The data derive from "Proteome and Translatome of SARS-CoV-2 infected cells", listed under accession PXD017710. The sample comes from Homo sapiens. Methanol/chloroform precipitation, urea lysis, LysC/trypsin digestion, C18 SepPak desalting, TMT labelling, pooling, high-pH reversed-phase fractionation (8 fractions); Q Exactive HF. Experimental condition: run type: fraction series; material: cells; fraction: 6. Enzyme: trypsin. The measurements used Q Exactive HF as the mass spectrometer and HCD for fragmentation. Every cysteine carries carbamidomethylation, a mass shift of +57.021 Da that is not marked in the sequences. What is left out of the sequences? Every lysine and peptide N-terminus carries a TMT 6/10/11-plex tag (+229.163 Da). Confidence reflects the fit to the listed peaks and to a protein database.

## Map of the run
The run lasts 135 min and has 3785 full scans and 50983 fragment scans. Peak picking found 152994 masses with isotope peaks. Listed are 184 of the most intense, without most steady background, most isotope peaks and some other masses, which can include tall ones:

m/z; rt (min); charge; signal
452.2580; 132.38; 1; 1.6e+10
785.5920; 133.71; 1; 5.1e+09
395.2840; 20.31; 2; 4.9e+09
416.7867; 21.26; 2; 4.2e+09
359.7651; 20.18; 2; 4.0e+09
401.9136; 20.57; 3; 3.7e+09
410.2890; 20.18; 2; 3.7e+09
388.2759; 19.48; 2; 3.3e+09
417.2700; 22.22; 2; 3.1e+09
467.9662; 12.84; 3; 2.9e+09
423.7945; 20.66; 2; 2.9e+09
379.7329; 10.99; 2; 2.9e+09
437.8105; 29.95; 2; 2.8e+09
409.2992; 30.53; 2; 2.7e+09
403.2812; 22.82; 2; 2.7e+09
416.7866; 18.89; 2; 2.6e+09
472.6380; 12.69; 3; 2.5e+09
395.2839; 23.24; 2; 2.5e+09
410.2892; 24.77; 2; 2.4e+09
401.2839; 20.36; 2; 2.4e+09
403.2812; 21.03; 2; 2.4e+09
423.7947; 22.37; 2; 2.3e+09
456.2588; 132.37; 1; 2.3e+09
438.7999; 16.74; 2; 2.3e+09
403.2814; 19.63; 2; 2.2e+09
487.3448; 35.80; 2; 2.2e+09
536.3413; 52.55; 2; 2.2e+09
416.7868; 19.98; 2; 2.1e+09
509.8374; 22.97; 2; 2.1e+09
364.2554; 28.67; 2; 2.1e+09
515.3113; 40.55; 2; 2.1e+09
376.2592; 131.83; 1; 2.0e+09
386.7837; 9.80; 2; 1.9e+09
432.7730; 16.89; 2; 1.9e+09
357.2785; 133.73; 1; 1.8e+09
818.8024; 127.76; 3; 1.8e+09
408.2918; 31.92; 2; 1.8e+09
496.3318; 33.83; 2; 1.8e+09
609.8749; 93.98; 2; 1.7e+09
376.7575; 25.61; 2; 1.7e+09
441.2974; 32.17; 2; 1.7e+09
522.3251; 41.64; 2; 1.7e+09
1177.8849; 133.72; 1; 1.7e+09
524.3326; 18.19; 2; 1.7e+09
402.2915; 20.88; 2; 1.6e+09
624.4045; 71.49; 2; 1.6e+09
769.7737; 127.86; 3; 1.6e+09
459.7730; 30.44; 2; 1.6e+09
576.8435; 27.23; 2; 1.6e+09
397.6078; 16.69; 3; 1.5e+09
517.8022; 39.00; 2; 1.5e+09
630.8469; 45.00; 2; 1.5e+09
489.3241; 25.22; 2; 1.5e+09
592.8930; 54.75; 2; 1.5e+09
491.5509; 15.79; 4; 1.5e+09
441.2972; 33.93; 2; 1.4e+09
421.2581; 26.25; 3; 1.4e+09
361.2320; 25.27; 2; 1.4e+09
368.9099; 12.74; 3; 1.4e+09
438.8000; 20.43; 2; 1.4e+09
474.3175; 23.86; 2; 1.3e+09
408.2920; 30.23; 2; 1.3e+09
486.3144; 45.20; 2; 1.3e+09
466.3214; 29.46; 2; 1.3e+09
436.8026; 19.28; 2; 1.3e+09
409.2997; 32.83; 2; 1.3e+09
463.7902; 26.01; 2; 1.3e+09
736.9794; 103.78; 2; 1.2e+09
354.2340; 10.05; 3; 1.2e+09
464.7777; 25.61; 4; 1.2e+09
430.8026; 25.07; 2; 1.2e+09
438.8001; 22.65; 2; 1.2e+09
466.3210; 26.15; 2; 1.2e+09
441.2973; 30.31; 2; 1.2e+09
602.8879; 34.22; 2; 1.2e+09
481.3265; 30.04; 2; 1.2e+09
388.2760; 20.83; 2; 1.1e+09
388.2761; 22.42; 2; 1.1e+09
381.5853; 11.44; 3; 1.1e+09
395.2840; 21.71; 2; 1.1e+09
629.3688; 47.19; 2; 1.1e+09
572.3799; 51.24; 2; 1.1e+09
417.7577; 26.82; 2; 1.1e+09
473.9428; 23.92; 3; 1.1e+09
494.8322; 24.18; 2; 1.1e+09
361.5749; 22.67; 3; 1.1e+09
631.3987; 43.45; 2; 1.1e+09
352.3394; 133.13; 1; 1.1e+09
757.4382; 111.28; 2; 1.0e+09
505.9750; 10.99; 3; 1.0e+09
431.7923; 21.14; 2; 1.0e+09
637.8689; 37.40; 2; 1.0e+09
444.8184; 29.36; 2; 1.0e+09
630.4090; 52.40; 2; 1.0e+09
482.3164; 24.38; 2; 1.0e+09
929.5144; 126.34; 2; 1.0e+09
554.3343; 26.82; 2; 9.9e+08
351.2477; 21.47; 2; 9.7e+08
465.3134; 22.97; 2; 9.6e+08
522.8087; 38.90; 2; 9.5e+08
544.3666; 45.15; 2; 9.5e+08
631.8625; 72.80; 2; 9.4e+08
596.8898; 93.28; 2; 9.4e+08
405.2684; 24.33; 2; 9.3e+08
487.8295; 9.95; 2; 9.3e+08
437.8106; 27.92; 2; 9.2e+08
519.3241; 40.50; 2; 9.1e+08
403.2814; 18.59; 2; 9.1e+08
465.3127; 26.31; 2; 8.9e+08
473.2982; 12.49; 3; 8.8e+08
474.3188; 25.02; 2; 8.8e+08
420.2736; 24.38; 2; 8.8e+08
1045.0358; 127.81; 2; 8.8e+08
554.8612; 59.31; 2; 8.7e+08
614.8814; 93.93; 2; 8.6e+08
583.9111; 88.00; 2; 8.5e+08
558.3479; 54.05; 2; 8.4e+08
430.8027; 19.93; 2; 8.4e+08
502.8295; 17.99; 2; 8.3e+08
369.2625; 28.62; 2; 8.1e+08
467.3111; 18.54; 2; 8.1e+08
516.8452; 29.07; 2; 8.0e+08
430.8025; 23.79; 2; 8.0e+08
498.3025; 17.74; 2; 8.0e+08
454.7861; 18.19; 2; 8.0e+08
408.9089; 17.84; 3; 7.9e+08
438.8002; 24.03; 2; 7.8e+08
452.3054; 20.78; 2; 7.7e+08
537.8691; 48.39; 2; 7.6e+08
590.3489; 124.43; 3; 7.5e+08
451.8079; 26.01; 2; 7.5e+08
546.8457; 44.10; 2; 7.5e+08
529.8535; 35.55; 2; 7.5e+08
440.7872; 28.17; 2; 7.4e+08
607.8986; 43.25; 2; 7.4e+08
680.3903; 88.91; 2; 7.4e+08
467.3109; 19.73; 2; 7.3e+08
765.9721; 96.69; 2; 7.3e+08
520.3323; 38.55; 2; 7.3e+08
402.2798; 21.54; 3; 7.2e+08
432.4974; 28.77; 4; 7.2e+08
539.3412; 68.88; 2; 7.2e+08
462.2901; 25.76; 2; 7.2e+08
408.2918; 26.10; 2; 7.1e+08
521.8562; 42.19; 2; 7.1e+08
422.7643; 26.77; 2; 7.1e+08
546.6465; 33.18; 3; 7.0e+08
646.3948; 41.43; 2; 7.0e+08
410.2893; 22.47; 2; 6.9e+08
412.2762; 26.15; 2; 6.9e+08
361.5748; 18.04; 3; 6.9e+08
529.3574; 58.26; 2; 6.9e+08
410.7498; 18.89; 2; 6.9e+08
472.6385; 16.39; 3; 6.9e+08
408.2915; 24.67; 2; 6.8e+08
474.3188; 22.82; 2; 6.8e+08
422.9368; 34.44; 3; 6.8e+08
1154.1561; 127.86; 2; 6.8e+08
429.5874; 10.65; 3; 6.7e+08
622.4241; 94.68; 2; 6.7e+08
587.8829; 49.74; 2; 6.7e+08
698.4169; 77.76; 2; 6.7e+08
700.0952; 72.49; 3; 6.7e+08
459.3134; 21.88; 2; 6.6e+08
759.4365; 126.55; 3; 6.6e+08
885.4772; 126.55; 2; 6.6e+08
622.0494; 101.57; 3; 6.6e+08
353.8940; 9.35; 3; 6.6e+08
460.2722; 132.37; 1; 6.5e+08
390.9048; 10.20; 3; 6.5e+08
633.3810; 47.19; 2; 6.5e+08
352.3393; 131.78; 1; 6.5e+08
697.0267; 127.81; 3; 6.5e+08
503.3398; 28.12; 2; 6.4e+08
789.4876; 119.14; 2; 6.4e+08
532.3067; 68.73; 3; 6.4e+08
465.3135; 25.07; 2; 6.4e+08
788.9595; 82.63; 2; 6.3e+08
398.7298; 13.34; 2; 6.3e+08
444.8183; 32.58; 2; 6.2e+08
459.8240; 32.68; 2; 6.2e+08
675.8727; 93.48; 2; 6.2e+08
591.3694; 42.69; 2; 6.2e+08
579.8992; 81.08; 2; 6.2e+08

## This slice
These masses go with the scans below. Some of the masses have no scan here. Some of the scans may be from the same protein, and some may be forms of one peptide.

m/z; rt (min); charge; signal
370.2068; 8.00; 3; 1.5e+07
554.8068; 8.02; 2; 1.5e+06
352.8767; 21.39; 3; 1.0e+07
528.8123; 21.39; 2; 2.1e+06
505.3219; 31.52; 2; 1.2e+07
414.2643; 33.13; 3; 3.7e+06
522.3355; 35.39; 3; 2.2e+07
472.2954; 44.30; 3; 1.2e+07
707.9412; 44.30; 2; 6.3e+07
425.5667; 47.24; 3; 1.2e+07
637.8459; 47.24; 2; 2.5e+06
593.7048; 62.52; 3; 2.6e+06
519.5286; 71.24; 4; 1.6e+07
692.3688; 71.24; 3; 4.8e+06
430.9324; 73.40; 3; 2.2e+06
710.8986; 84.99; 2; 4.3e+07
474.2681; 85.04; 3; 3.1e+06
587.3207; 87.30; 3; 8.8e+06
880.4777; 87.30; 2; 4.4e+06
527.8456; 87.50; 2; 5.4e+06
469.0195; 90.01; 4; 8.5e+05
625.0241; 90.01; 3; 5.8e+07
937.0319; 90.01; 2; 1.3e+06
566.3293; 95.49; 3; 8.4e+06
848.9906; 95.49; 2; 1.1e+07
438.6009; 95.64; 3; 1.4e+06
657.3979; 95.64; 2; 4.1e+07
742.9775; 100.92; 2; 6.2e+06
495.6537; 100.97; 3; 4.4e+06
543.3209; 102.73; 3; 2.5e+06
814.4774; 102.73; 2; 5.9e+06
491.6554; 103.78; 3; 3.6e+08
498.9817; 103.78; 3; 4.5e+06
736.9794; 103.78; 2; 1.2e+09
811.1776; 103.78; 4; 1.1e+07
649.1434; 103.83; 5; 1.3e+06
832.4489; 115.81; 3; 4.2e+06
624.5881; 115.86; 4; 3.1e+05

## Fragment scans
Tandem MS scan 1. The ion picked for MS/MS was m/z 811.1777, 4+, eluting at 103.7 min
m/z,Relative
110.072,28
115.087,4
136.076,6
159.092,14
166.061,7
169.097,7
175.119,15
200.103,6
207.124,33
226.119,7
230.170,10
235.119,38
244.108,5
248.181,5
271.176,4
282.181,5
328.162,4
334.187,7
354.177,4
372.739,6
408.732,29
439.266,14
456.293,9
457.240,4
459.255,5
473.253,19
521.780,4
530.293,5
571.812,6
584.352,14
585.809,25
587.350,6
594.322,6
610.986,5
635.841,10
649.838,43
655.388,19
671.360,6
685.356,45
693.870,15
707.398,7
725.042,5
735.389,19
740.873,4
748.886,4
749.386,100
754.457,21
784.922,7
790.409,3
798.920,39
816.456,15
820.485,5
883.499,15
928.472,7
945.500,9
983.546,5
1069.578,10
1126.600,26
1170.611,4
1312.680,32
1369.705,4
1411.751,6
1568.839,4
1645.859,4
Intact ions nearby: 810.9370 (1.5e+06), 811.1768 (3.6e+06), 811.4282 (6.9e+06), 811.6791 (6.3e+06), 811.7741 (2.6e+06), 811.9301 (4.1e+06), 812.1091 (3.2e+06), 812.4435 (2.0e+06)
What it could be:
  FRAPDEPQQAQVPHVWGWEVAGAPALR | 99%
From: Mitotic interactor and substrate of PLK1 (MISP, Q8IVT2)
Fragment ions: b11²⁺ at 749.386, b10²⁺ at 685.356, b9²⁺ at 649.838, b12²⁺ at 798.920, internal PH at 235.119, internal PH-CO at 207.124, y12 at 1312.680, b5²⁺ at 408.732, imm H at 110.072, y11 at 1126.600, b8²⁺ at 585.809, y8 at 754.457, y7 at 655.388, b6²⁺ at 473.253, b5 at 816.456, y1 at 175.119, y9 at 883.499, imm W at 159.092, y4-NH3 at 439.266, y6 at 584.352, y10 at 1069.578, tag ion at 230.170, y4 at 456.293, b6 at 945.500, internal VPH at 334.187, b6-NH3 at 928.472, internal AP at 169.097, internal PQ at 226.119, y13 at 1411.751, b3-NH3 at 587.350, internal QA at 200.103, b17³⁺ at 725.042, internal WG at 244.108, internal PAL at 282.181, b14³⁺ at 610.986, b11-NH3²⁺ at 740.873, b7²⁺ at 521.780, b8 at 1170.611, internal PQQ at 354.177, y15 at 1645.859, b10 at 1369.705, y2-NH3 at 271.176, internal QQA at 328.162, b12-NH3²⁺ at 790.409

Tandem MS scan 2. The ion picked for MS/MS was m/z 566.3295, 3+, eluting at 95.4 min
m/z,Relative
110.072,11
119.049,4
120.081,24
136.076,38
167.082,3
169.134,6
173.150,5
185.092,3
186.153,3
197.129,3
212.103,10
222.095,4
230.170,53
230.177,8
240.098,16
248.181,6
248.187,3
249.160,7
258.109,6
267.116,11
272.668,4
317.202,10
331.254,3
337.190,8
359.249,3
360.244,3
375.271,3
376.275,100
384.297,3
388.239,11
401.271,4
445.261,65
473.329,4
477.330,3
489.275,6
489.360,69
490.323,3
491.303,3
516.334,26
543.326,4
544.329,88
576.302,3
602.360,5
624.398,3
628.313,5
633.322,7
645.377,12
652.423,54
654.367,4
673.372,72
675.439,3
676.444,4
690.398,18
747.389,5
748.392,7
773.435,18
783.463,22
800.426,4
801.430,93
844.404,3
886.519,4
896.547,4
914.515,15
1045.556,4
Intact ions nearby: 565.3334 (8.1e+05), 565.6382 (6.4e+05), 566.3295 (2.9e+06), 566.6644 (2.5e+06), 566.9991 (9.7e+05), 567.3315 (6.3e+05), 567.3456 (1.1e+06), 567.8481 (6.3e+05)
What it could be:
  SAGVEQLMYIK | 99%
From: Protein FAM50A (FAM50A, Q14320)
Fragment ions: y1 at 376.275, b6 at 801.430, b4 at 544.329, b5 at 673.372, y2 at 489.360, b3 at 445.261, y3 at 652.423, tag ion at 230.170, imm Y at 136.076, a4 at 516.334, y4 at 783.463, a6 at 773.435, internal EQ-H2O at 240.098, b7 at 914.515, a5 at 645.377, b2 at 388.239, b1 at 317.202, internal EQ at 258.109, a7 at 886.519, b8 at 1045.556, y5 at 896.547, a2 at 360.244, y1-NH3 at 359.249

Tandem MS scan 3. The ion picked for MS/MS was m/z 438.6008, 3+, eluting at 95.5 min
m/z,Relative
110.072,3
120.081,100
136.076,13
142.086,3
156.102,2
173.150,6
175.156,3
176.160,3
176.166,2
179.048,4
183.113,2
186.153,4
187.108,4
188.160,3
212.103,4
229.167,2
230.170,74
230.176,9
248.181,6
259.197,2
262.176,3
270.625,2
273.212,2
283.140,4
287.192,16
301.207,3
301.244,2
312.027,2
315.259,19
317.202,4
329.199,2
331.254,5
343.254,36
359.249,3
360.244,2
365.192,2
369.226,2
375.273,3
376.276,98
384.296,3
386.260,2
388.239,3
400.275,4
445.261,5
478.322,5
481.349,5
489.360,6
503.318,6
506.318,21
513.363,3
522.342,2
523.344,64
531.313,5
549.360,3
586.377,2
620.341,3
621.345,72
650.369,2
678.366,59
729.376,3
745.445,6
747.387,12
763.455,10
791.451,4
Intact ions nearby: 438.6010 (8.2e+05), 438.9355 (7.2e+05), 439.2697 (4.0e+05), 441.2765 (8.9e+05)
What it could be:
  LYDGLFK | 98%
From: DNA damage-binding protein 1 (DDB1, Q16531)
Fragment ions: imm F at 120.081, y1 at 376.276, tag ion at 230.170, b3 at 621.345, y2 at 523.344, b4 at 678.366, b1 at 343.254, b2 at 506.318, a1 at 315.259, imm Y at 136.076, a5 at 763.455, a2 at 478.322, b5 at 791.451, y1-NH3 at 359.249, y2²⁺ at 262.176, a4 at 650.369

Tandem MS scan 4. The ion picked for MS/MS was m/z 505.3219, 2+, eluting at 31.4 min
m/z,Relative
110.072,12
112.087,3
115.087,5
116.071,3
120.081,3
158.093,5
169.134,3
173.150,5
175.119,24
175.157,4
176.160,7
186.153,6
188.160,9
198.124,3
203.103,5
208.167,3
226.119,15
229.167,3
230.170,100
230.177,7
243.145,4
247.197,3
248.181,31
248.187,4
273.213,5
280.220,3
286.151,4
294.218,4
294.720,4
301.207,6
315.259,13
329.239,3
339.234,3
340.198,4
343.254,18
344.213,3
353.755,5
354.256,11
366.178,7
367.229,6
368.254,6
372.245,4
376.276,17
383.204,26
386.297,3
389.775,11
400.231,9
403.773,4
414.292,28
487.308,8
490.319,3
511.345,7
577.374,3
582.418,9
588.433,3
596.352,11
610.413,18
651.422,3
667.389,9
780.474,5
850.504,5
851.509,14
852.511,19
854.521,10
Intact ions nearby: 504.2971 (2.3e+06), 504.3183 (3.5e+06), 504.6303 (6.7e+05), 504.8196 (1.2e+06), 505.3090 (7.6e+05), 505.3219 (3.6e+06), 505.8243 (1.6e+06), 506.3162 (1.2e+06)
What it could be:
  LAPVPQR | 90%
From: Laminin subunit beta-3 (LAMB3, Q13751)
Fragment ions: tag ion at 230.170, b2 at 414.292, y3-NH3 at 383.204, y1 at 175.119, b1 at 343.254, b4 at 610.413, a1 at 315.259, y5 at 596.352, y3 at 400.231, a4 at 582.418, y6 at 667.389, b3 at 511.345, y1-NH3 at 158.093, y2-NH3 at 286.151, imm R-NH3 at 112.087, a2 at 386.297

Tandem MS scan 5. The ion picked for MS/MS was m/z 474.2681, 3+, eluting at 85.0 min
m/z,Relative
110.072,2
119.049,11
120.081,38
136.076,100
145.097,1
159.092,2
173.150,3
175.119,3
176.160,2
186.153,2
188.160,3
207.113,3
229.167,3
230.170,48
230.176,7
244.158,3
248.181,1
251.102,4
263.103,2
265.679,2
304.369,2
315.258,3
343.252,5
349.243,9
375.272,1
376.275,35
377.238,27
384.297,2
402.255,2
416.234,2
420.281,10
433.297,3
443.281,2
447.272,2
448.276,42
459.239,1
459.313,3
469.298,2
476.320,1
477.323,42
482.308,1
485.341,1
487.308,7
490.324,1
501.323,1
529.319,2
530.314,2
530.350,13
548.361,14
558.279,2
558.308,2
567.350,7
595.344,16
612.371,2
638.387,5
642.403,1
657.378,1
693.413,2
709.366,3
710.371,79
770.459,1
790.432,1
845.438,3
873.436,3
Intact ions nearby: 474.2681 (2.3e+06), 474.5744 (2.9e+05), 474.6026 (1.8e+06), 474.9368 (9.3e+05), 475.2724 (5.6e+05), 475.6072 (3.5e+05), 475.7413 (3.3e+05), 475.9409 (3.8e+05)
What it could be:
  FAFDYATK | 99%
From: Isocitrate dehydrogenase [NAD] subunit beta, mitochondrial (IDH3B, O43837)
Fragment ions: imm Y at 136.076, b4 at 710.371, tag ion at 230.170, b2 at 448.276, y2 at 477.323, imm F at 120.081, y1 at 376.275, b1 at 377.238, b3 at 595.344, y3 at 548.361, y3-H2O at 530.350, a2 at 420.281, a1 at 349.243, a3 at 567.350, a5 at 845.438, y2-H2O at 459.313, b5 at 873.436, y4-H2O at 693.413, internal FD at 263.103, y3-H2O²⁺ at 265.679

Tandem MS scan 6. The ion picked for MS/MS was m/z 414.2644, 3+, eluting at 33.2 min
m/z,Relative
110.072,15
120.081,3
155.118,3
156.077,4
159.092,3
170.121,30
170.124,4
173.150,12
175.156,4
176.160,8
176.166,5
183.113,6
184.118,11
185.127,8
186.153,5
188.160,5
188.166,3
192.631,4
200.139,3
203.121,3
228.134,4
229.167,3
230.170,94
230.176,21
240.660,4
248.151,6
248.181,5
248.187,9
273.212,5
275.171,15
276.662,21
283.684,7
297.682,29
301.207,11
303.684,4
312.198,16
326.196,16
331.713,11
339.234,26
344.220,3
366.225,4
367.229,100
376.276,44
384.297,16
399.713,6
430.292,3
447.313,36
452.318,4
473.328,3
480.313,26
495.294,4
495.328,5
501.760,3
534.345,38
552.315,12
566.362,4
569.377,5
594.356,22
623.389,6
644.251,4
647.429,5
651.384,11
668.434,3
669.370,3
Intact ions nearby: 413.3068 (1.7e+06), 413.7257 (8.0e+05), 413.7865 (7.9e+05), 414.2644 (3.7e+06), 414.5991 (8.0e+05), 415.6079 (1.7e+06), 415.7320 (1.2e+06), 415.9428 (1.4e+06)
What it could be:
  HLNLSAK | 98%
From: Rho GTPase-activating protein 42 (ARHGAP42, A6NI28) (or a close relative)
Fragment ions: b1 at 367.229, tag ion at 230.170, y1 at 376.276, y3 at 534.345, y2 at 447.313, b3²⁺ at 297.682, b2 at 480.313, a1 at 339.234, b3 at 594.356, imm H at 110.072, b1²⁺ at 184.118, y4 at 647.429, a2 at 452.318, a3 at 566.362, internal LN at 228.134, b2²⁺ at 240.660, internal LN-CO at 200.139

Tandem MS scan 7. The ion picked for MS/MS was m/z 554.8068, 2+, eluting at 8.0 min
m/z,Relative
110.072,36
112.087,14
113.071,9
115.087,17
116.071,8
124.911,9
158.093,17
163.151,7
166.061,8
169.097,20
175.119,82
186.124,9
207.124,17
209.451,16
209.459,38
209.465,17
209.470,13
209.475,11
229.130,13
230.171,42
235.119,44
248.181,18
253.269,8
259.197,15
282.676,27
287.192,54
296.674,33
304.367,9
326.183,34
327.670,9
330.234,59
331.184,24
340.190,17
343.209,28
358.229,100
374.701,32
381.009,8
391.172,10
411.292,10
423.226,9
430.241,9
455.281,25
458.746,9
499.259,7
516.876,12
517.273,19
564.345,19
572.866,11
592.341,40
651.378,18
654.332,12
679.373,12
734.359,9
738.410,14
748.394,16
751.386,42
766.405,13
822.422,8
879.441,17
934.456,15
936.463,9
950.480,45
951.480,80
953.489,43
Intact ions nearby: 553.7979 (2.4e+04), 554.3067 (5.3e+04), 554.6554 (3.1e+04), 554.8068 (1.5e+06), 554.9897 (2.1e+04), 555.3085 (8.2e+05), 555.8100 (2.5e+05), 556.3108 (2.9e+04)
What it could be:
  GAPHSSPAR | 99%
From: Mitotic interactor and substrate of PLK1 (MISP, Q8IVT2)
Fragment ions: b2 at 358.229, y1 at 175.119, a2 at 330.234, b1 at 287.192, internal PH at 235.119, tag ion at 230.171, y7 at 751.386, b4 at 592.341, imm H at 110.072, y3-NH3 at 326.183, b4²⁺ at 296.674, b6-H2O²⁺ at 374.701, y3 at 343.209, b3 at 455.281, b5-H2O²⁺ at 331.184, internal AP at 169.097, y5 at 517.273, a4 at 564.345, a5 at 651.378, b5²⁺ at 340.190, y1-NH3 at 158.093, internal PH-CO at 207.124, b6-H2O at 748.394, a1 at 259.197, a6 at 738.410, imm R-NH3 at 112.087, b6 at 766.405, y2-NH3 at 229.130, y6 at 654.332, b5 at 679.373, y4 at 430.241, b7-H2O²⁺ at 423.226, b8-H2O²⁺ at 458.746, y7-NH3 at 734.359, y6²⁺ at 327.670, y8 at 822.422, y5-H2O at 499.259

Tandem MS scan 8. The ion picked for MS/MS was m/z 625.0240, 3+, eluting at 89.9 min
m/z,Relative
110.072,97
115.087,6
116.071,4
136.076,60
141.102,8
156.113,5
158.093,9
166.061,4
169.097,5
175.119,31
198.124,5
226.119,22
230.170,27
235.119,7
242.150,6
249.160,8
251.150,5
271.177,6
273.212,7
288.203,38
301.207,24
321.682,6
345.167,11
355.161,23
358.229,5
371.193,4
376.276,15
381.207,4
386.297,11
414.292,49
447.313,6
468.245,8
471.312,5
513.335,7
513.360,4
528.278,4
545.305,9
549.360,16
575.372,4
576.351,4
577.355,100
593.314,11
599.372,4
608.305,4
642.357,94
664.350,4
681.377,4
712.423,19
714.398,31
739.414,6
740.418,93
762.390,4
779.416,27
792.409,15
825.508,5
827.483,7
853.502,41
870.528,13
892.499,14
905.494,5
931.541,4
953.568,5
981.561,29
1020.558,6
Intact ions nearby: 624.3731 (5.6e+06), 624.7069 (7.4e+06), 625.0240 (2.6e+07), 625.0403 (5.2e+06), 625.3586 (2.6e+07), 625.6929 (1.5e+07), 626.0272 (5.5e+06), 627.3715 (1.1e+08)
What it could be:
  ALYYLQIHPQELR | 99%
From: DNA damage-binding protein 1 (DDB1, Q16531)
Fragment ions: b3 at 577.355, imm H at 110.072, y5 at 642.357, b4 at 740.418, imm Y at 136.076, b2 at 414.292, b5 at 853.502, y2 at 288.203, y1 at 175.119, b6 at 981.561, y6 at 779.416, tag ion at 230.170, b1 at 301.207, internal PQE at 355.161, internal PQ at 226.119, a4 at 712.423, a3 at 549.360, y7 at 892.499, a2 at 386.297, y1-NH3 at 158.093, y4 at 545.305, internal PQEL at 468.245, a1 at 273.212, internal HP at 235.119, y8 at 1020.558, internal LQ at 242.150, y2-NH3 at 271.177, y5²⁺ at 321.682, a6 at 953.568, internal PQ-CO at 198.124, a5 at 825.508, internal IH at 251.150, y6-H2O²⁺ at 381.207, y6-NH3 at 762.390, internal QEL at 371.193, y4-NH3 at 528.278

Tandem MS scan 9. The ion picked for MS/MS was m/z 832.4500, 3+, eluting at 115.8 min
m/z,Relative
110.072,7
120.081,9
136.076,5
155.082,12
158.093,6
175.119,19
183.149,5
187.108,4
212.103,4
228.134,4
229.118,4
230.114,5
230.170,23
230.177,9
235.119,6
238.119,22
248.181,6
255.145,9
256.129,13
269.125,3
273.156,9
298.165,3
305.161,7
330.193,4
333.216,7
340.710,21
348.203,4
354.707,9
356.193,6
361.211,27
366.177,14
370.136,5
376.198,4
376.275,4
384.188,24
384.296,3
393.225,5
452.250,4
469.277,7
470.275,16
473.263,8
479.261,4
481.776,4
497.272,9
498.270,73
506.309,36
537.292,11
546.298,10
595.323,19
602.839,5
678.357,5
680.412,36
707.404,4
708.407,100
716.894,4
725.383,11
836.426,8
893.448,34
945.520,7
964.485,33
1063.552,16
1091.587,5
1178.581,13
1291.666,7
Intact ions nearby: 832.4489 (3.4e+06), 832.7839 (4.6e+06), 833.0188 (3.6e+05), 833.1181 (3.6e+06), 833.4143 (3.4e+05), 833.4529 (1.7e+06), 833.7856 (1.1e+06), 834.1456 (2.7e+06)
What it could be:
  MHPLPGTQLLDVAGGTGDIAFR | 99%
From: 2-methoxy-6-polyprenyl-1,4-benzoquinol methylase, mitochondrial (COQ5, Q5HYK3)
Fragment ions: b4 at 708.407, b2 at 498.270, y4 at 506.309, a4 at 680.412, y9 at 893.448, y10 at 964.485, b1 at 361.211, internal PGTQ at 384.188, tag ion at 230.170, internal PGT-H2O at 238.119, y1 at 175.119, b3 at 595.323, a2 at 470.275, y11 at 1063.552, y12 at 1178.581, internal PGT at 256.129, internal PG at 155.082, b8-H2O²⁺ at 537.292, b8²⁺ at 546.298, internal PGTQL at 497.272, b4²⁺ at 354.707, imm F at 120.081, y8 at 836.426, b7-H2O²⁺ at 473.263, a1 at 333.216, imm H at 110.072, y2-NH3 at 305.161, b7-H2O at 945.520, y13 at 1291.666, y1-NH3 at 158.093, internal HP at 235.119, y6 at 678.357, internal TQ at 230.114, b9²⁺ at 602.839, y3 at 393.225, b8 at 1091.587, internal TQ-H2O at 212.103, internal VAG at 228.134, b11²⁺ at 716.894, internal HPL at 348.203, internal LD at 229.118, y3-NH3 at 376.198, b3²⁺ at 298.165

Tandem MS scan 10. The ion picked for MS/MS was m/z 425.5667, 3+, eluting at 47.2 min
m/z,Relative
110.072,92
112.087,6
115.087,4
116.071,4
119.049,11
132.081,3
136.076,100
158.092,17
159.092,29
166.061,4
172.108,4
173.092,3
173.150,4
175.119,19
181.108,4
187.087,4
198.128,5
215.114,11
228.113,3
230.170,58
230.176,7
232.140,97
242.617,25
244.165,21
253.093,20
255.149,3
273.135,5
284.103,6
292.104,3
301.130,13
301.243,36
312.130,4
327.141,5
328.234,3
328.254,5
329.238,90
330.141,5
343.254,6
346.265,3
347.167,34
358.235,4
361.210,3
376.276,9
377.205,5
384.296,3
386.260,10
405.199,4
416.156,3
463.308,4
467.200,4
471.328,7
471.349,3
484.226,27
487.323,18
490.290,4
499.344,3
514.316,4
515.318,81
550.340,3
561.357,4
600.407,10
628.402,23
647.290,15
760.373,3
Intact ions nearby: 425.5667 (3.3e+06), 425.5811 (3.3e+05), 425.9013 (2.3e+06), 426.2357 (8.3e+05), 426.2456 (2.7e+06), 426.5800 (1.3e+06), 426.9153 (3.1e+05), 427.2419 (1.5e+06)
What it could be:
  VWLYHDGR | 99%
From: Carnitine O-palmitoyltransferase 1, liver isoform (CPT1A, P50416)
Fragment ions: imm Y at 136.076, y2 at 232.140, imm H at 110.072, b1 at 329.238, b2 at 515.318, tag ion at 230.170, a1 at 301.243, y3 at 347.167, imm W at 159.092, y4 at 484.226, y4²⁺ at 242.617, b3 at 628.402, internal HD at 253.093, y1 at 175.119, a2 at 487.323, y1-NH3 at 158.092, y5 at 647.290, internal YH at 301.130, y2-NH3 at 215.114, a3 at 600.407, imm R-NH3 at 112.087, y3-NH3 at 330.141, internal YH-CO at 273.135, y4-NH3 at 467.200, y6 at 760.373, internal YHD at 416.156

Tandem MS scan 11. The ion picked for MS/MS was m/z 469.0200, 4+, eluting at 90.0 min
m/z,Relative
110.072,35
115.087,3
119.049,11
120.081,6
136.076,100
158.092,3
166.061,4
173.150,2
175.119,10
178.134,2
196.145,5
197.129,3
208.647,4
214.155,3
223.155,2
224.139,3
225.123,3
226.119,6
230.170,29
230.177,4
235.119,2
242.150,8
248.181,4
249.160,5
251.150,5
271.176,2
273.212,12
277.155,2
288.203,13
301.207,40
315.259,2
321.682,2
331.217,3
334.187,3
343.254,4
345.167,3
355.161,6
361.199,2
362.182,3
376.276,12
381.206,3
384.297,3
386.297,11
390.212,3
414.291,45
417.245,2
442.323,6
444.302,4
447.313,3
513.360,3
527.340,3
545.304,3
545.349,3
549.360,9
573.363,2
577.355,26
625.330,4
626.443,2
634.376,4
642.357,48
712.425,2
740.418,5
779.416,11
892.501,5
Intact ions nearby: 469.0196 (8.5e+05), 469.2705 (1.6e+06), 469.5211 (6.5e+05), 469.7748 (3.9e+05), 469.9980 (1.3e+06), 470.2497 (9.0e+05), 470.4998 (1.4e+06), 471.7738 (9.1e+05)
Same neutral mass as scan 8, in a different charge state and at about the same time. Recurring here: scan 8's b4, y1, y2, y4, y5, y5²⁺, y6 and y7.
What it could be:
  ALYYLQIHPQELR | 99%
From: DNA damage-binding protein 1 (DDB1, Q16531)
Fragment ions: imm Y at 136.076, y5 at 642.357, b2 at 414.291, b1 at 301.207, imm H at 110.072, tag ion at 230.170, b3 at 577.355, y2 at 288.203, a1 at 273.212, a2 at 386.297, y6 at 779.416, y1 at 175.119, a3 at 549.360, internal LQ at 242.150, internal PQ at 226.119, internal PQE at 355.161, y7 at 892.501, internal IH at 251.150, internal LY-CO at 249.160, b4 at 740.418, y5-NH3 at 625.330, y6²⁺ at 390.212, y1-NH3 at 158.092, y4 at 545.304, internal LQ-CO at 214.155, y6-H2O²⁺ at 381.206, internal IH-CO at 223.155, internal HP at 235.119, y5²⁺ at 321.682, y2-NH3 at 271.176, a4 at 712.425, y3 at 417.245, internal LY at 277.155

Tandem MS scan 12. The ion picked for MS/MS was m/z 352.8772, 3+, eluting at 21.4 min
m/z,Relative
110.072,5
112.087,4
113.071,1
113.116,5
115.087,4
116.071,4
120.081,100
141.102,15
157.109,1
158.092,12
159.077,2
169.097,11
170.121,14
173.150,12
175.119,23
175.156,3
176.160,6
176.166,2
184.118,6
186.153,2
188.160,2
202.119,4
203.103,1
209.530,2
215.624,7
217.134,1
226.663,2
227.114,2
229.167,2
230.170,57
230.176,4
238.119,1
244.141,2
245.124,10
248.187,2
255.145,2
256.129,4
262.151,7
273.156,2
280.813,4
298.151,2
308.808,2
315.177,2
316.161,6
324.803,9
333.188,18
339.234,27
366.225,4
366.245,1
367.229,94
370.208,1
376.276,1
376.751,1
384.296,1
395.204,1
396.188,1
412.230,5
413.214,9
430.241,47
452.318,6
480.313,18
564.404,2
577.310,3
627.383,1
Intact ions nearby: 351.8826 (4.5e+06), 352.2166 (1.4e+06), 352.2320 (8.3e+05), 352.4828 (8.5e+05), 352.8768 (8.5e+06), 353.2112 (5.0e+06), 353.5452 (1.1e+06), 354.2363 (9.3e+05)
What it could be:
  HIFPASR | 99%
From: Protein FAM50A (FAM50A, Q14320) (or a close relative)
Fragment ions: imm F at 120.081, b1 at 367.229, tag ion at 230.170, y4 at 430.241, a1 at 339.234, y1 at 175.119, y3 at 333.188, b2 at 480.313, internal PA-CO at 141.102, y1-NH3 at 158.092, internal PA at 169.097, y2-NH3 at 245.124, y4-NH3 at 413.214, y4²⁺ at 215.624, y2 at 262.151, a2 at 452.318, b1²⁺ at 184.118, y3-NH3 at 316.161, y4-H2O at 412.230, imm H at 110.072, internal PAS at 256.129, imm R-NH3 at 112.087, y5 at 577.310, y3-H2O at 315.177, y2-H2O at 244.141, internal AS at 159.077, y1-H2O at 157.109, internal PAS-H2O at 238.119, b3 at 627.383

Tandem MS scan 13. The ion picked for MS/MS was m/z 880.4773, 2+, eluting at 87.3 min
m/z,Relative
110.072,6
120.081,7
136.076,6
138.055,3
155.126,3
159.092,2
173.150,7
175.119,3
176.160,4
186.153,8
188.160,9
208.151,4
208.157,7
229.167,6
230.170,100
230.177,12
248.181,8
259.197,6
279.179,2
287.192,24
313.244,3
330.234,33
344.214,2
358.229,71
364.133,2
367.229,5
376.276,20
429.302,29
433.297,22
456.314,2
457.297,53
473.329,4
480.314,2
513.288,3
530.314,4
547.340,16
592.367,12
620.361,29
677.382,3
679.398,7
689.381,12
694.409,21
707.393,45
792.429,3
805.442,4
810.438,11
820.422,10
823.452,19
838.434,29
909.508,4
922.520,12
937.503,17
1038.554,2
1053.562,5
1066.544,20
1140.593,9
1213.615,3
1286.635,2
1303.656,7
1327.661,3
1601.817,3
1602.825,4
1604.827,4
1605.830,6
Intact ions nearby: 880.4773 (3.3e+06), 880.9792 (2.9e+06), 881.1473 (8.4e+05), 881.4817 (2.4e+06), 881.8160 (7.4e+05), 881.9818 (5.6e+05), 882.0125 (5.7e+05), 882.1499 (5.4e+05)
What it could be:
  GAVYSMVEFNGK | 99%
From: DNA damage-binding protein 1 (DDB1, Q16531)
Fragment ions: tag ion at 230.170, b2 at 358.229, b3 at 457.297, b5 at 707.393, a2 at 330.234, b6 at 838.434, a3 at 429.302, b4 at 620.361, b1 at 287.192, y2 at 433.297, y4 at 694.409, y1 at 376.276, b8 at 1066.544, y5 at 823.452, b7 at 937.503, y3 at 547.340, y6 at 922.520, b5-H2O at 689.381, a4 at 592.367, a6 at 810.438, b6-H2O at 820.422, y8 at 1140.593, y9 at 1303.656, a5 at 679.398, imm F at 120.081, imm Y at 136.076, a1 at 259.197, y7 at 1053.562, a7 at 909.508, y3-NH3 at 530.314, y5-H2O at 805.442, y4-NH3 at 677.382, b9 at 1213.615, b10 at 1327.661, y9-NH3 at 1286.635, a8 at 1038.554

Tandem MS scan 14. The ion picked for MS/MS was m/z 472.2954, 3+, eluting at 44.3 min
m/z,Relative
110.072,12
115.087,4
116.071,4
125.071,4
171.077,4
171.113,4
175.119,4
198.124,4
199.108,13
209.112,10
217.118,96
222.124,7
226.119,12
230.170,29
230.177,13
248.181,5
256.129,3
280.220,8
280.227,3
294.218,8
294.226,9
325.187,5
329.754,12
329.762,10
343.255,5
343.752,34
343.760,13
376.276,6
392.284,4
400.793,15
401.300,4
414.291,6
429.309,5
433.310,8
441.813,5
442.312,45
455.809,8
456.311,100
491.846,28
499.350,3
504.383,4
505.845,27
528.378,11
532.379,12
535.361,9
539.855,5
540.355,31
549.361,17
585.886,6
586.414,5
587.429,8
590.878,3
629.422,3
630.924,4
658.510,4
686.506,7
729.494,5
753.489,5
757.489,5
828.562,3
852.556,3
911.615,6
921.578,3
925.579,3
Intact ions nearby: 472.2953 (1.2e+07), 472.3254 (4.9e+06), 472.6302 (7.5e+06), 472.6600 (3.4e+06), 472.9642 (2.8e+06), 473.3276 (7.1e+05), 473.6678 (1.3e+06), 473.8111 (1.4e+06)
What it could be:
  KVPQVSTPT | 98%
From: Albumin (ALB, P02769, Bos taurus), a common contaminant
Fragment ions: b4²⁺ at 456.311, y2 at 217.118, b2²⁺ at 343.752, b6-H2O²⁺ at 540.355, tag ion at 230.170, b5²⁺ at 505.845, b6²⁺ at 549.361, y2-H2O at 199.108, internal PQ at 226.119, b1 at 587.429, b1²⁺ at 294.218, b2 at 686.506, b4 at 911.615, internal VPQ at 325.187, b3²⁺ at 392.284, a2 at 658.510, internal PQ-CO at 198.124, b7-H2O²⁺ at 590.878

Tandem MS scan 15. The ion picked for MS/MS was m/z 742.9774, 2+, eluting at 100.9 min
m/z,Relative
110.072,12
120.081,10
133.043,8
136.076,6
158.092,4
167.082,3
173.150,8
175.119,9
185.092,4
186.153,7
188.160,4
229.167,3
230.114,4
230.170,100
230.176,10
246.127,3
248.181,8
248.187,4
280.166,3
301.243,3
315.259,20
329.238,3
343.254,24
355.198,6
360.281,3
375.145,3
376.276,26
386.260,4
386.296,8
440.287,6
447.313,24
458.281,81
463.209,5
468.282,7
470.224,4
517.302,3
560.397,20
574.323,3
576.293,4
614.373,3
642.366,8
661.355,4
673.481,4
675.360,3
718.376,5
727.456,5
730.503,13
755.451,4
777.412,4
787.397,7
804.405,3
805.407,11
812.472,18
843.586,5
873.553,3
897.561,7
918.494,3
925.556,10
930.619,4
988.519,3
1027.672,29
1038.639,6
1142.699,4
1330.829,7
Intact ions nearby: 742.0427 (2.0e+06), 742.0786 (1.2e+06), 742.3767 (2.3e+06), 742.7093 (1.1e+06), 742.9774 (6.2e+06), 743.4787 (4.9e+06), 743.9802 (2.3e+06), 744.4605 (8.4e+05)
What it could be:
  IDPSLGIIAK | 99%
From: Carnitine O-palmitoyltransferase 1, liver isoform (CPT1A, P50416)
Fragment ions: tag ion at 230.170, b2 at 458.281, y8 at 1027.672, y1 at 376.276, b1 at 343.254, y2 at 447.313, a1 at 315.259, y3 at 560.397, b6 at 812.472, y5 at 730.503, b7 at 925.556, b4 at 642.366, internal PSLGI at 468.282, a7 at 897.561, internal PSLG at 355.198, b8 at 1038.639, y6 at 843.586, a5 at 727.456, internal PS at 185.092, y7 at 930.619, y4 at 673.481, y9 at 1142.699, b5 at 755.451, internal PS-H2O at 167.082, a4 at 614.373

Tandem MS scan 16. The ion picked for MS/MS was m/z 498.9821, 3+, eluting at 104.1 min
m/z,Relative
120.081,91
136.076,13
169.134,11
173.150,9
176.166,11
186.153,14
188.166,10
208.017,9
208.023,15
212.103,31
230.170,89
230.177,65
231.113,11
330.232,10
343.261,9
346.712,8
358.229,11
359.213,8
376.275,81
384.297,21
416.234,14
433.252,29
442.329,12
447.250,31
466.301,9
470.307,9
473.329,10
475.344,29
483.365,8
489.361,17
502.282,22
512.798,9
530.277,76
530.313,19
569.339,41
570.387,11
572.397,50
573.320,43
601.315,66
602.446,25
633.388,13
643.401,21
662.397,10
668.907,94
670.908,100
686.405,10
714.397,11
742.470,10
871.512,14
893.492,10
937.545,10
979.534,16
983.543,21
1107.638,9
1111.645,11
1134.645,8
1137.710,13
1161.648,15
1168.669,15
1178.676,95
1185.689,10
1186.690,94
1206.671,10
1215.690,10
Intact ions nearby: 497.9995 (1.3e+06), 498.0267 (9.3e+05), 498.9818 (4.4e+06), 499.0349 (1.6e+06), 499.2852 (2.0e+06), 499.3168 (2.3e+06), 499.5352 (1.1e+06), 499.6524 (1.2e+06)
What it could be:
  QTALVELLK plus a sodium ion in place of a proton (+21.982 Da), site not determined | 40%
  anything else | 60%
From: Albumin (ALB, P02769, Bos taurus), a common contaminant, if the peptide is right
Fragment ions: tag ion at 230.170, y1 at 376.275, y3 at 602.446, b4 at 643.401, b3 at 530.313, y2 at 489.361, y8 at 1137.710, b1 at 358.229, b5 at 742.470, b6 at 893.492, a1 at 330.232

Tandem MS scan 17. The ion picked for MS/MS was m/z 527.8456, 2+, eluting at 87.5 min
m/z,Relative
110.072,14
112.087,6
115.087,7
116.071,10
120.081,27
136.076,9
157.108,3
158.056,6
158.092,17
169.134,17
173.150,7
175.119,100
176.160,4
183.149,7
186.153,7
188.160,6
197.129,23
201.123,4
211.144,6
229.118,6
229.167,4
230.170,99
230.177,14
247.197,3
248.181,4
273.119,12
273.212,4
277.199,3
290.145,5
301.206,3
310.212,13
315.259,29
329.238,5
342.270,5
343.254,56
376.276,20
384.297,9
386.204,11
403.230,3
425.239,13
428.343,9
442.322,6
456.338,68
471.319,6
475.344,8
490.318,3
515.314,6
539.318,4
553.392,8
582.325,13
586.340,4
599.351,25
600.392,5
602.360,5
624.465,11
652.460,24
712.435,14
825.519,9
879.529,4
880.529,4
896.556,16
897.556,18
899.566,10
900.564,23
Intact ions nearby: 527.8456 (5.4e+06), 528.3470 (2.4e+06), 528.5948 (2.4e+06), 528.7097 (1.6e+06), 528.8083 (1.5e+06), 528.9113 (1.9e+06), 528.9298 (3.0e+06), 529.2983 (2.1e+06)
What it could be:
  LLPVLDR | 50%
  LIPVLDR | 50%
From: Quinone oxidoreductase PIG3 (TP53I3, Q53FA7) (or a close relative)
Fragment ions for the first candidate: y1 at 175.119, tag ion at 230.170, b2 at 456.338, b1 at 343.254, a1 at 315.259, y5 at 599.351, b4 at 652.460, internal PV at 197.129, internal PV-CO at 169.134, y1-NH3 at 158.092, y6 at 712.435, internal LPV at 310.212, internal PVLD at 425.239, y5-NH3 at 582.325, y2-NH3 at 273.119, y3-NH3 at 386.204, a4 at 624.465, a2 at 428.343, b3 at 553.392, internal LP-CO at 183.149, internal LP at 211.144, imm R-NH3 at 112.087, internal LD at 229.118, y2 at 290.145, internal LD-CO at 201.123, y3 at 403.230, y1-H2O at 157.108

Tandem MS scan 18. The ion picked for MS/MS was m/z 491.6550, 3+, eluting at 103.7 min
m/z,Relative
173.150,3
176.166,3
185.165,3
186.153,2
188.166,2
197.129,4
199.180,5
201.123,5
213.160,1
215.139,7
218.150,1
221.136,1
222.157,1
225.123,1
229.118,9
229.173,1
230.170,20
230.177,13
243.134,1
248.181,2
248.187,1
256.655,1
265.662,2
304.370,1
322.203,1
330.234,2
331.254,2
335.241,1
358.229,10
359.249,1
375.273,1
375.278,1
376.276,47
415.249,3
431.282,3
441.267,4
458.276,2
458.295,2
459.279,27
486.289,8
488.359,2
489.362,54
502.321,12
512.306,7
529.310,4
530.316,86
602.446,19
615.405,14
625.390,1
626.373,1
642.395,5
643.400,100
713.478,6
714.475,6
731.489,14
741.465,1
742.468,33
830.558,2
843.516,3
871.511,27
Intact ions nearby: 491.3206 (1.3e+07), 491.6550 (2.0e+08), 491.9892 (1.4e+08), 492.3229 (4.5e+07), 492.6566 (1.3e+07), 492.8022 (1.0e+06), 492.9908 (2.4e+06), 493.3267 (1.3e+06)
What it could be:
  QTALVELLK | 99%
From: Albumin (ALB, P02769, Bos taurus), a common contaminant
Fragment ions: b4 at 643.400, b3 at 530.316, y2 at 489.362, y1 at 376.276, b5 at 742.468, b6 at 871.511, b2 at 459.279, tag ion at 230.170, y3 at 602.446, a4 at 615.405, y4 at 731.489, a3 at 502.321, b1 at 358.229, internal VE at 229.118, b3-H2O at 512.306, internal EL-CO at 215.139, a5 at 714.475, y4-H2O at 713.478, internal VE-CO at 201.123, b2-H2O at 441.267, a6 at 843.516, a2 at 431.282, internal LV-CO at 185.165, a1 at 330.234, y5 at 830.558, internal LV at 213.160, internal EL at 243.134, y1-NH3 at 359.249, internal EL-H2O at 225.123, b4-H2O at 625.390, b4-NH3 at 626.373

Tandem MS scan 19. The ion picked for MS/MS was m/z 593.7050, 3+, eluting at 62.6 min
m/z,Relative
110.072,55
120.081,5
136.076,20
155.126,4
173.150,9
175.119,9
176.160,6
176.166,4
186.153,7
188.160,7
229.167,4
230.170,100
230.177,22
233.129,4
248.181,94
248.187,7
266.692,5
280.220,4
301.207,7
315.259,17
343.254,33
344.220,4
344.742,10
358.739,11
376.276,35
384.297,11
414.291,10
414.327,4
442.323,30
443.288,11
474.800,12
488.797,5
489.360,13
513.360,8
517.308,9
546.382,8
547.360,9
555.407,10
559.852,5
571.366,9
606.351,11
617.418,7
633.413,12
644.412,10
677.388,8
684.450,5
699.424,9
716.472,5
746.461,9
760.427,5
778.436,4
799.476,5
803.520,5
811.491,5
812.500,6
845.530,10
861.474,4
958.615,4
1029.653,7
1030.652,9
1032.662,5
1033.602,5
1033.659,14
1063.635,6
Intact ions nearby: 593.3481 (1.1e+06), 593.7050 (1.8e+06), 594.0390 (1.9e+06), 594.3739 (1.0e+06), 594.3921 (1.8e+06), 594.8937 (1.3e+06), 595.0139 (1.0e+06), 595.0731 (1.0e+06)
What it could be:
  KEPYGLSGLK | 99%
From: Rho GTPase-activating protein 42 (ARHGAP42, A6NI28)
Fragment ions: tag ion at 230.170, y1 at 376.276, imm Y at 136.076, y2 at 489.360, y4 at 633.413, b2²⁺ at 358.739, b5²⁺ at 517.308, y3 at 546.382, y8 at 1063.635, b5 at 1033.602, b4²⁺ at 488.797, b2 at 716.472, y6 at 803.520

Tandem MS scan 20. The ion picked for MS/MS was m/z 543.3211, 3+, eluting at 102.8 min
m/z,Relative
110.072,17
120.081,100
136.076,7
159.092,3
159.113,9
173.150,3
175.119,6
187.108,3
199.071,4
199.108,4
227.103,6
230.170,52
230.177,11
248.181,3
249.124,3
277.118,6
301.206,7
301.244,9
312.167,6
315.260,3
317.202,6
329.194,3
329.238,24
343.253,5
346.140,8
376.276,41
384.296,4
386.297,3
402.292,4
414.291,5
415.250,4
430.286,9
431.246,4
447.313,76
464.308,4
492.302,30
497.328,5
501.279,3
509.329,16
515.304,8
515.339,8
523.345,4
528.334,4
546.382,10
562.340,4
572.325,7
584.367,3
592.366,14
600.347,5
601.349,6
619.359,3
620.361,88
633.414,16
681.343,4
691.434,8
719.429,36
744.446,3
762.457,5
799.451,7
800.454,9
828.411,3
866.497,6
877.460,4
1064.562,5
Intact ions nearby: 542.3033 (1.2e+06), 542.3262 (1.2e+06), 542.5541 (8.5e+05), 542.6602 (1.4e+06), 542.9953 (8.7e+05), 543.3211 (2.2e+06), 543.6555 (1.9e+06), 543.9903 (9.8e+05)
What it could be:
  VYQVFESVAK | 99%
From: 2-methoxy-6-polyprenyl-1,4-benzoquinol methylase, mitochondrial (COQ5, Q5HYK3)
Fragment ions: imm F at 120.081, b3 at 620.361, y2 at 447.313, tag ion at 230.170, y1 at 376.276, b4 at 719.429, b2 at 492.302, b1 at 329.238, y4 at 633.414, a3 at 592.366, y3 at 546.382, y2-NH3 at 430.286, internal SV-CO at 159.113, a1 at 301.244, a4 at 691.434, imm Y at 136.076, b5 at 866.497, internal FE at 277.118, y5 at 762.457, b7-H2O at 1064.562, a2 at 464.308, internal FE-CO at 249.124, internal SV at 187.108, y5-H2O at 744.446

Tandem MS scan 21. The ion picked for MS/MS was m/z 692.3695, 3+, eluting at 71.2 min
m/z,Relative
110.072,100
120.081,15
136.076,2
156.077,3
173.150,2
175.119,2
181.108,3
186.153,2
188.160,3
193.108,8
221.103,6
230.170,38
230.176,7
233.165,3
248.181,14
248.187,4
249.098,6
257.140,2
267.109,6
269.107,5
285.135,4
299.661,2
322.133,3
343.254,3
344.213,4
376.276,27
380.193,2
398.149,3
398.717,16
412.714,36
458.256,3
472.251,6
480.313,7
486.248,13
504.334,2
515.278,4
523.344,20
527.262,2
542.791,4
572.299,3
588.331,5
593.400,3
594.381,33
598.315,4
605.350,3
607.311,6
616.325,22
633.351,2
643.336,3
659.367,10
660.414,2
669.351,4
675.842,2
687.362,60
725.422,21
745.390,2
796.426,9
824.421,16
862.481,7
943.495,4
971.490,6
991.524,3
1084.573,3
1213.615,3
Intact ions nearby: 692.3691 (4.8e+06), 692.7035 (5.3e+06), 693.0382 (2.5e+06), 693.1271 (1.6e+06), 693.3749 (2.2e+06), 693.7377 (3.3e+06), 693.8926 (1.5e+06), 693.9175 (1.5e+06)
What it could be:
  NNGTAHFLEHMAFK | 99%
From: Mitochondrial-processing peptidase subunit beta (PMPCB, O75439)
Fragment ions: imm H at 110.072, b5 at 687.362, tag ion at 230.170, b6²⁺ at 412.714, y3 at 594.381, y1 at 376.276, b4 at 616.325, y4 at 725.422, y2 at 523.344, b6 at 824.421, imm F at 120.081, b7²⁺ at 486.248, a5 at 659.367, a6 at 796.426, y5 at 862.481, internal EH at 267.109, internal EH-H2O at 249.098, b7 at 971.490, b9²⁺ at 607.311, a4 at 588.331, internal HM at 269.107, b5-H2O at 669.351, b8²⁺ at 542.791, b4-H2O at 598.315, b3 at 515.278, a7 at 943.495, internal HF at 285.135, b1 at 344.213, b9 at 1213.615, y6 at 991.524, b8 at 1084.573, b2 at 458.256, internal EHM at 398.149, internal LEH at 380.193, internal HF-CO at 257.140, internal HFLE at 527.262, b10²⁺ at 675.842

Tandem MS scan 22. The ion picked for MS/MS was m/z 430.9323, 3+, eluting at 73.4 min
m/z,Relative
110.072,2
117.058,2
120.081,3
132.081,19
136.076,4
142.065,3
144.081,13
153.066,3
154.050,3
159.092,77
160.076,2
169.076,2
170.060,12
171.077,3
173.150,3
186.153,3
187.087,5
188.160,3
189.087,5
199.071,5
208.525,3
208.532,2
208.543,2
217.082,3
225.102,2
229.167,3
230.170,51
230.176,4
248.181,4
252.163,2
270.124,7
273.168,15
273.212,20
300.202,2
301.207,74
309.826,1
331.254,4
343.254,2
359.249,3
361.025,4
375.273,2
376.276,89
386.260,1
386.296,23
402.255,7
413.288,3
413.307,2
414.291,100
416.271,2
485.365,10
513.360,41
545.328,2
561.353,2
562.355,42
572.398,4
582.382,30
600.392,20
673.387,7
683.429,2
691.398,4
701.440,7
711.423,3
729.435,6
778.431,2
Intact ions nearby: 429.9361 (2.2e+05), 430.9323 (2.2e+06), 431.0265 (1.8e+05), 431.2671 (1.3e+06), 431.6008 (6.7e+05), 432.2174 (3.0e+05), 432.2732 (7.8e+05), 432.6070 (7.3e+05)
What it could be:
  ALVSEWK | 99%
From: DNA damage-binding protein 1 (DDB1, Q16531)
Fragment ions: b2 at 414.291, y1 at 376.276, imm W at 159.092, b1 at 301.207, tag ion at 230.170, y2 at 562.355, b3 at 513.360, b4-H2O at 582.382, a2 at 386.296, b4 at 600.392, a1 at 273.212, y2-NH3²⁺ at 273.168, a3 at 485.365, y3-H2O at 673.387, a5 at 701.440, b5 at 729.435, internal SE-H2O at 199.071, internal SE-CO at 189.087, a4 at 572.398, y3 at 691.398, y1-NH3 at 359.249, b5-H2O at 711.423, internal SE at 217.082, y4 at 778.431, y2-NH3 at 545.328

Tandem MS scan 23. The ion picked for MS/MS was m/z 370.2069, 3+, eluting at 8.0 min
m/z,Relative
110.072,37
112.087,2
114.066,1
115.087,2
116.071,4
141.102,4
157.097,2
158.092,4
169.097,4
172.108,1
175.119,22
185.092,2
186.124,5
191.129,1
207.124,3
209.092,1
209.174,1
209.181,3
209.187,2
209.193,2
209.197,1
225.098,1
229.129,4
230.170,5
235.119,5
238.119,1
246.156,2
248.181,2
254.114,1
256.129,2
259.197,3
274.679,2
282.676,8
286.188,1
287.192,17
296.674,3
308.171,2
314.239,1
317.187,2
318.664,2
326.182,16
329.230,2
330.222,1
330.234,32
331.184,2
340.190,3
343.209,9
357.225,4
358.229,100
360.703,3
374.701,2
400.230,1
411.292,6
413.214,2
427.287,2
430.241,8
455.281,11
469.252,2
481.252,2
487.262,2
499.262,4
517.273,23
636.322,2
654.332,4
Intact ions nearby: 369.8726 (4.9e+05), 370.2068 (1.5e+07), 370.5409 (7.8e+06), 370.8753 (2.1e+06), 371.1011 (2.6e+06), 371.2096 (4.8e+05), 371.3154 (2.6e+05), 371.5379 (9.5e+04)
Same neutral mass as scan 7, in a different charge state and at about the same time. The peaks in common include that scan's b3, b4²⁺, b5²⁺, y1, y3, y4, y5 and y6.
What it could be:
  GAPHSSPAR | 99%
From: Mitotic interactor and substrate of PLK1 (MISP, Q8IVT2)
Fragment ions: b2 at 358.229, imm H at 110.072, a2 at 330.234, y5 at 517.273, y1 at 175.119, b1 at 287.192, y3-NH3 at 326.182, b3 at 455.281, y3 at 343.209, y4 at 430.241, tag ion at 230.170, internal PH at 235.119, internal AP at 169.097, internal AP-CO at 141.102, y1-NH3 at 158.092, y6 at 654.332, y2-NH3 at 229.129, y5-H2O at 499.262, b4²⁺ at 296.674, b5²⁺ at 340.190, a1 at 259.197, internal PH-CO at 207.124, y2 at 246.156, imm R-NH3 at 112.087, b5-H2O²⁺ at 331.184, y4-NH3 at 413.214, b6-H2O²⁺ at 374.701, y6-H2O at 636.322, a3 at 427.287, internal SP-CO at 157.097, y6-H2O²⁺ at 318.664, internal SP at 185.092, internal SPA at 256.129, internal HS at 225.098, y3²⁺ at 172.108, internal SPA-H2O at 238.119

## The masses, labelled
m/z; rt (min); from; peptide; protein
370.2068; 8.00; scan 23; GAPHSSPAR; MISP
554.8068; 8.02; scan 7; GAPHSSPAR; MISP
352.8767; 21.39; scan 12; HIFPASR; FAM50A (or a close relative)
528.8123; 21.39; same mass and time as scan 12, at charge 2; HIFPASR; FAM50A (or a close relative)
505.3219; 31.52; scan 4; LAPVPQR; LAMB3
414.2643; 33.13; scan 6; HLNLSAK; ARHGAP42 (or a close relative)
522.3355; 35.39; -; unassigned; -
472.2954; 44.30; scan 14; KVPQVSTPT; ALB of Bos taurus, a contaminant
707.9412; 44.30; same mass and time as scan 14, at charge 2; KVPQVSTPT; ALB of Bos taurus, a contaminant
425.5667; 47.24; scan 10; VWLYHDGR; CPT1A
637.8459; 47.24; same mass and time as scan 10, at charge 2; VWLYHDGR; CPT1A
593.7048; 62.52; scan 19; KEPYGLSGLK; ARHGAP42
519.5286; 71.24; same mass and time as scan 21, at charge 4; NNGTAHFLEHMAFK; PMPCB
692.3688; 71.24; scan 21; NNGTAHFLEHMAFK; PMPCB
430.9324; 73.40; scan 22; ALVSEWK; DDB1
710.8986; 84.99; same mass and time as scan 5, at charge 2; FAFDYATK; IDH3B
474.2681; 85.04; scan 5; FAFDYATK; IDH3B
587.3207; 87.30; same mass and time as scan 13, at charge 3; GAVYSMVEFNGK; DDB1
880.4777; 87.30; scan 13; GAVYSMVEFNGK; DDB1
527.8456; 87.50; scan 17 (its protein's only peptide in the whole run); LLPVLDR (I or L uncertain); TP53I3 (or a close relative) (rests on one peptide)
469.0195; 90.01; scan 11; ALYYLQIHPQELR; DDB1
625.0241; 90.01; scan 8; ALYYLQIHPQELR; DDB1
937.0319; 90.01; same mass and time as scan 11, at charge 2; ALYYLQIHPQELR; DDB1
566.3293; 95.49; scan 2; SAGVEQLMYIK; FAM50A
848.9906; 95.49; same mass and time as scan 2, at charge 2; SAGVEQLMYIK; FAM50A
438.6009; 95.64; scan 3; LYDGLFK; DDB1
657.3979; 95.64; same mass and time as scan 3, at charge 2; LYDGLFK; DDB1
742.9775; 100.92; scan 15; IDPSLGIIAK; CPT1A
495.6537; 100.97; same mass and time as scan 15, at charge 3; IDPSLGIIAK; CPT1A
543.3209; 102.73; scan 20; VYQVFESVAK; COQ5
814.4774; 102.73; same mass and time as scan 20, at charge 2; VYQVFESVAK; COQ5
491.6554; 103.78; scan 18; QTALVELLK; ALB of Bos taurus, a contaminant
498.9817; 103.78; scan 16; QTALVELLK + a sodium ion in place of a proton (+21.982 Da) (site open) (only a guess); ALB of Bos taurus, a contaminant, if the peptide is right
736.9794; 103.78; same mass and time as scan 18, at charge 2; QTALVELLK; ALB of Bos taurus, a contaminant
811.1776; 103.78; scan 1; FRAPDEPQQAQVPHVWGWEVAGAPALR; MISP
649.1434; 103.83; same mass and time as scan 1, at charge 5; FRAPDEPQQAQVPHVWGWEVAGAPALR; MISP
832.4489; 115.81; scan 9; MHPLPGTQLLDVAGGTGDIAFR; COQ5
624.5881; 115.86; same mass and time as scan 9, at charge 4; MHPLPGTQLLDVAGGTGDIAFR; COQ5

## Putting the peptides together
- Scans 1, 7 and 23: 2 peptides of Mitotic interactor and substrate of PLK1 (MISP, Q8IVT2). These scans cover residues 209-217 and 511-537 of its 679 residues.
- Scans 2 and 12: 2 peptides of Protein FAM50A (FAM50A, Q14320). These scans cover residues 243-253 and 317-323 of its 339 residues. 1 of the peptides could also come from a close relative.
- Scans 3, 8, 11, 13 and 22: 4 peptides of DNA damage-binding protein 1 (DDB1, Q16531). These scans cover residues 135-141, 485-491, 515-527 and 868-879 of its 1140 residues.
- Scans 6 and 19: 2 peptides of Rho GTPase-activating protein 42 (ARHGAP42, A6NI28). These scans cover residues 148-154 and 722-731 of its 874 residues. 1 of the peptides could also come from a close relative.
- Scans 9 and 20: 2 peptides of 2-methoxy-6-polyprenyl-1,4-benzoquinol methylase, mitochondrial (COQ5, Q5HYK3). These scans cover residues 68-77 and 102-123 of its 327 residues.
- Scans 10 and 15: 2 peptides of Carnitine O-palmitoyltransferase 1, liver isoform (CPT1A, P50416). These scans cover residues 77-86 and 345-352 of its 773 residues.
- Scans 14 and 18: 2 peptides of Albumin (ALB, P02769, Bos taurus), a common contaminant. These scans cover residues 437-445 and 549-557 of its 607 residues. Scan 16 may belong here too.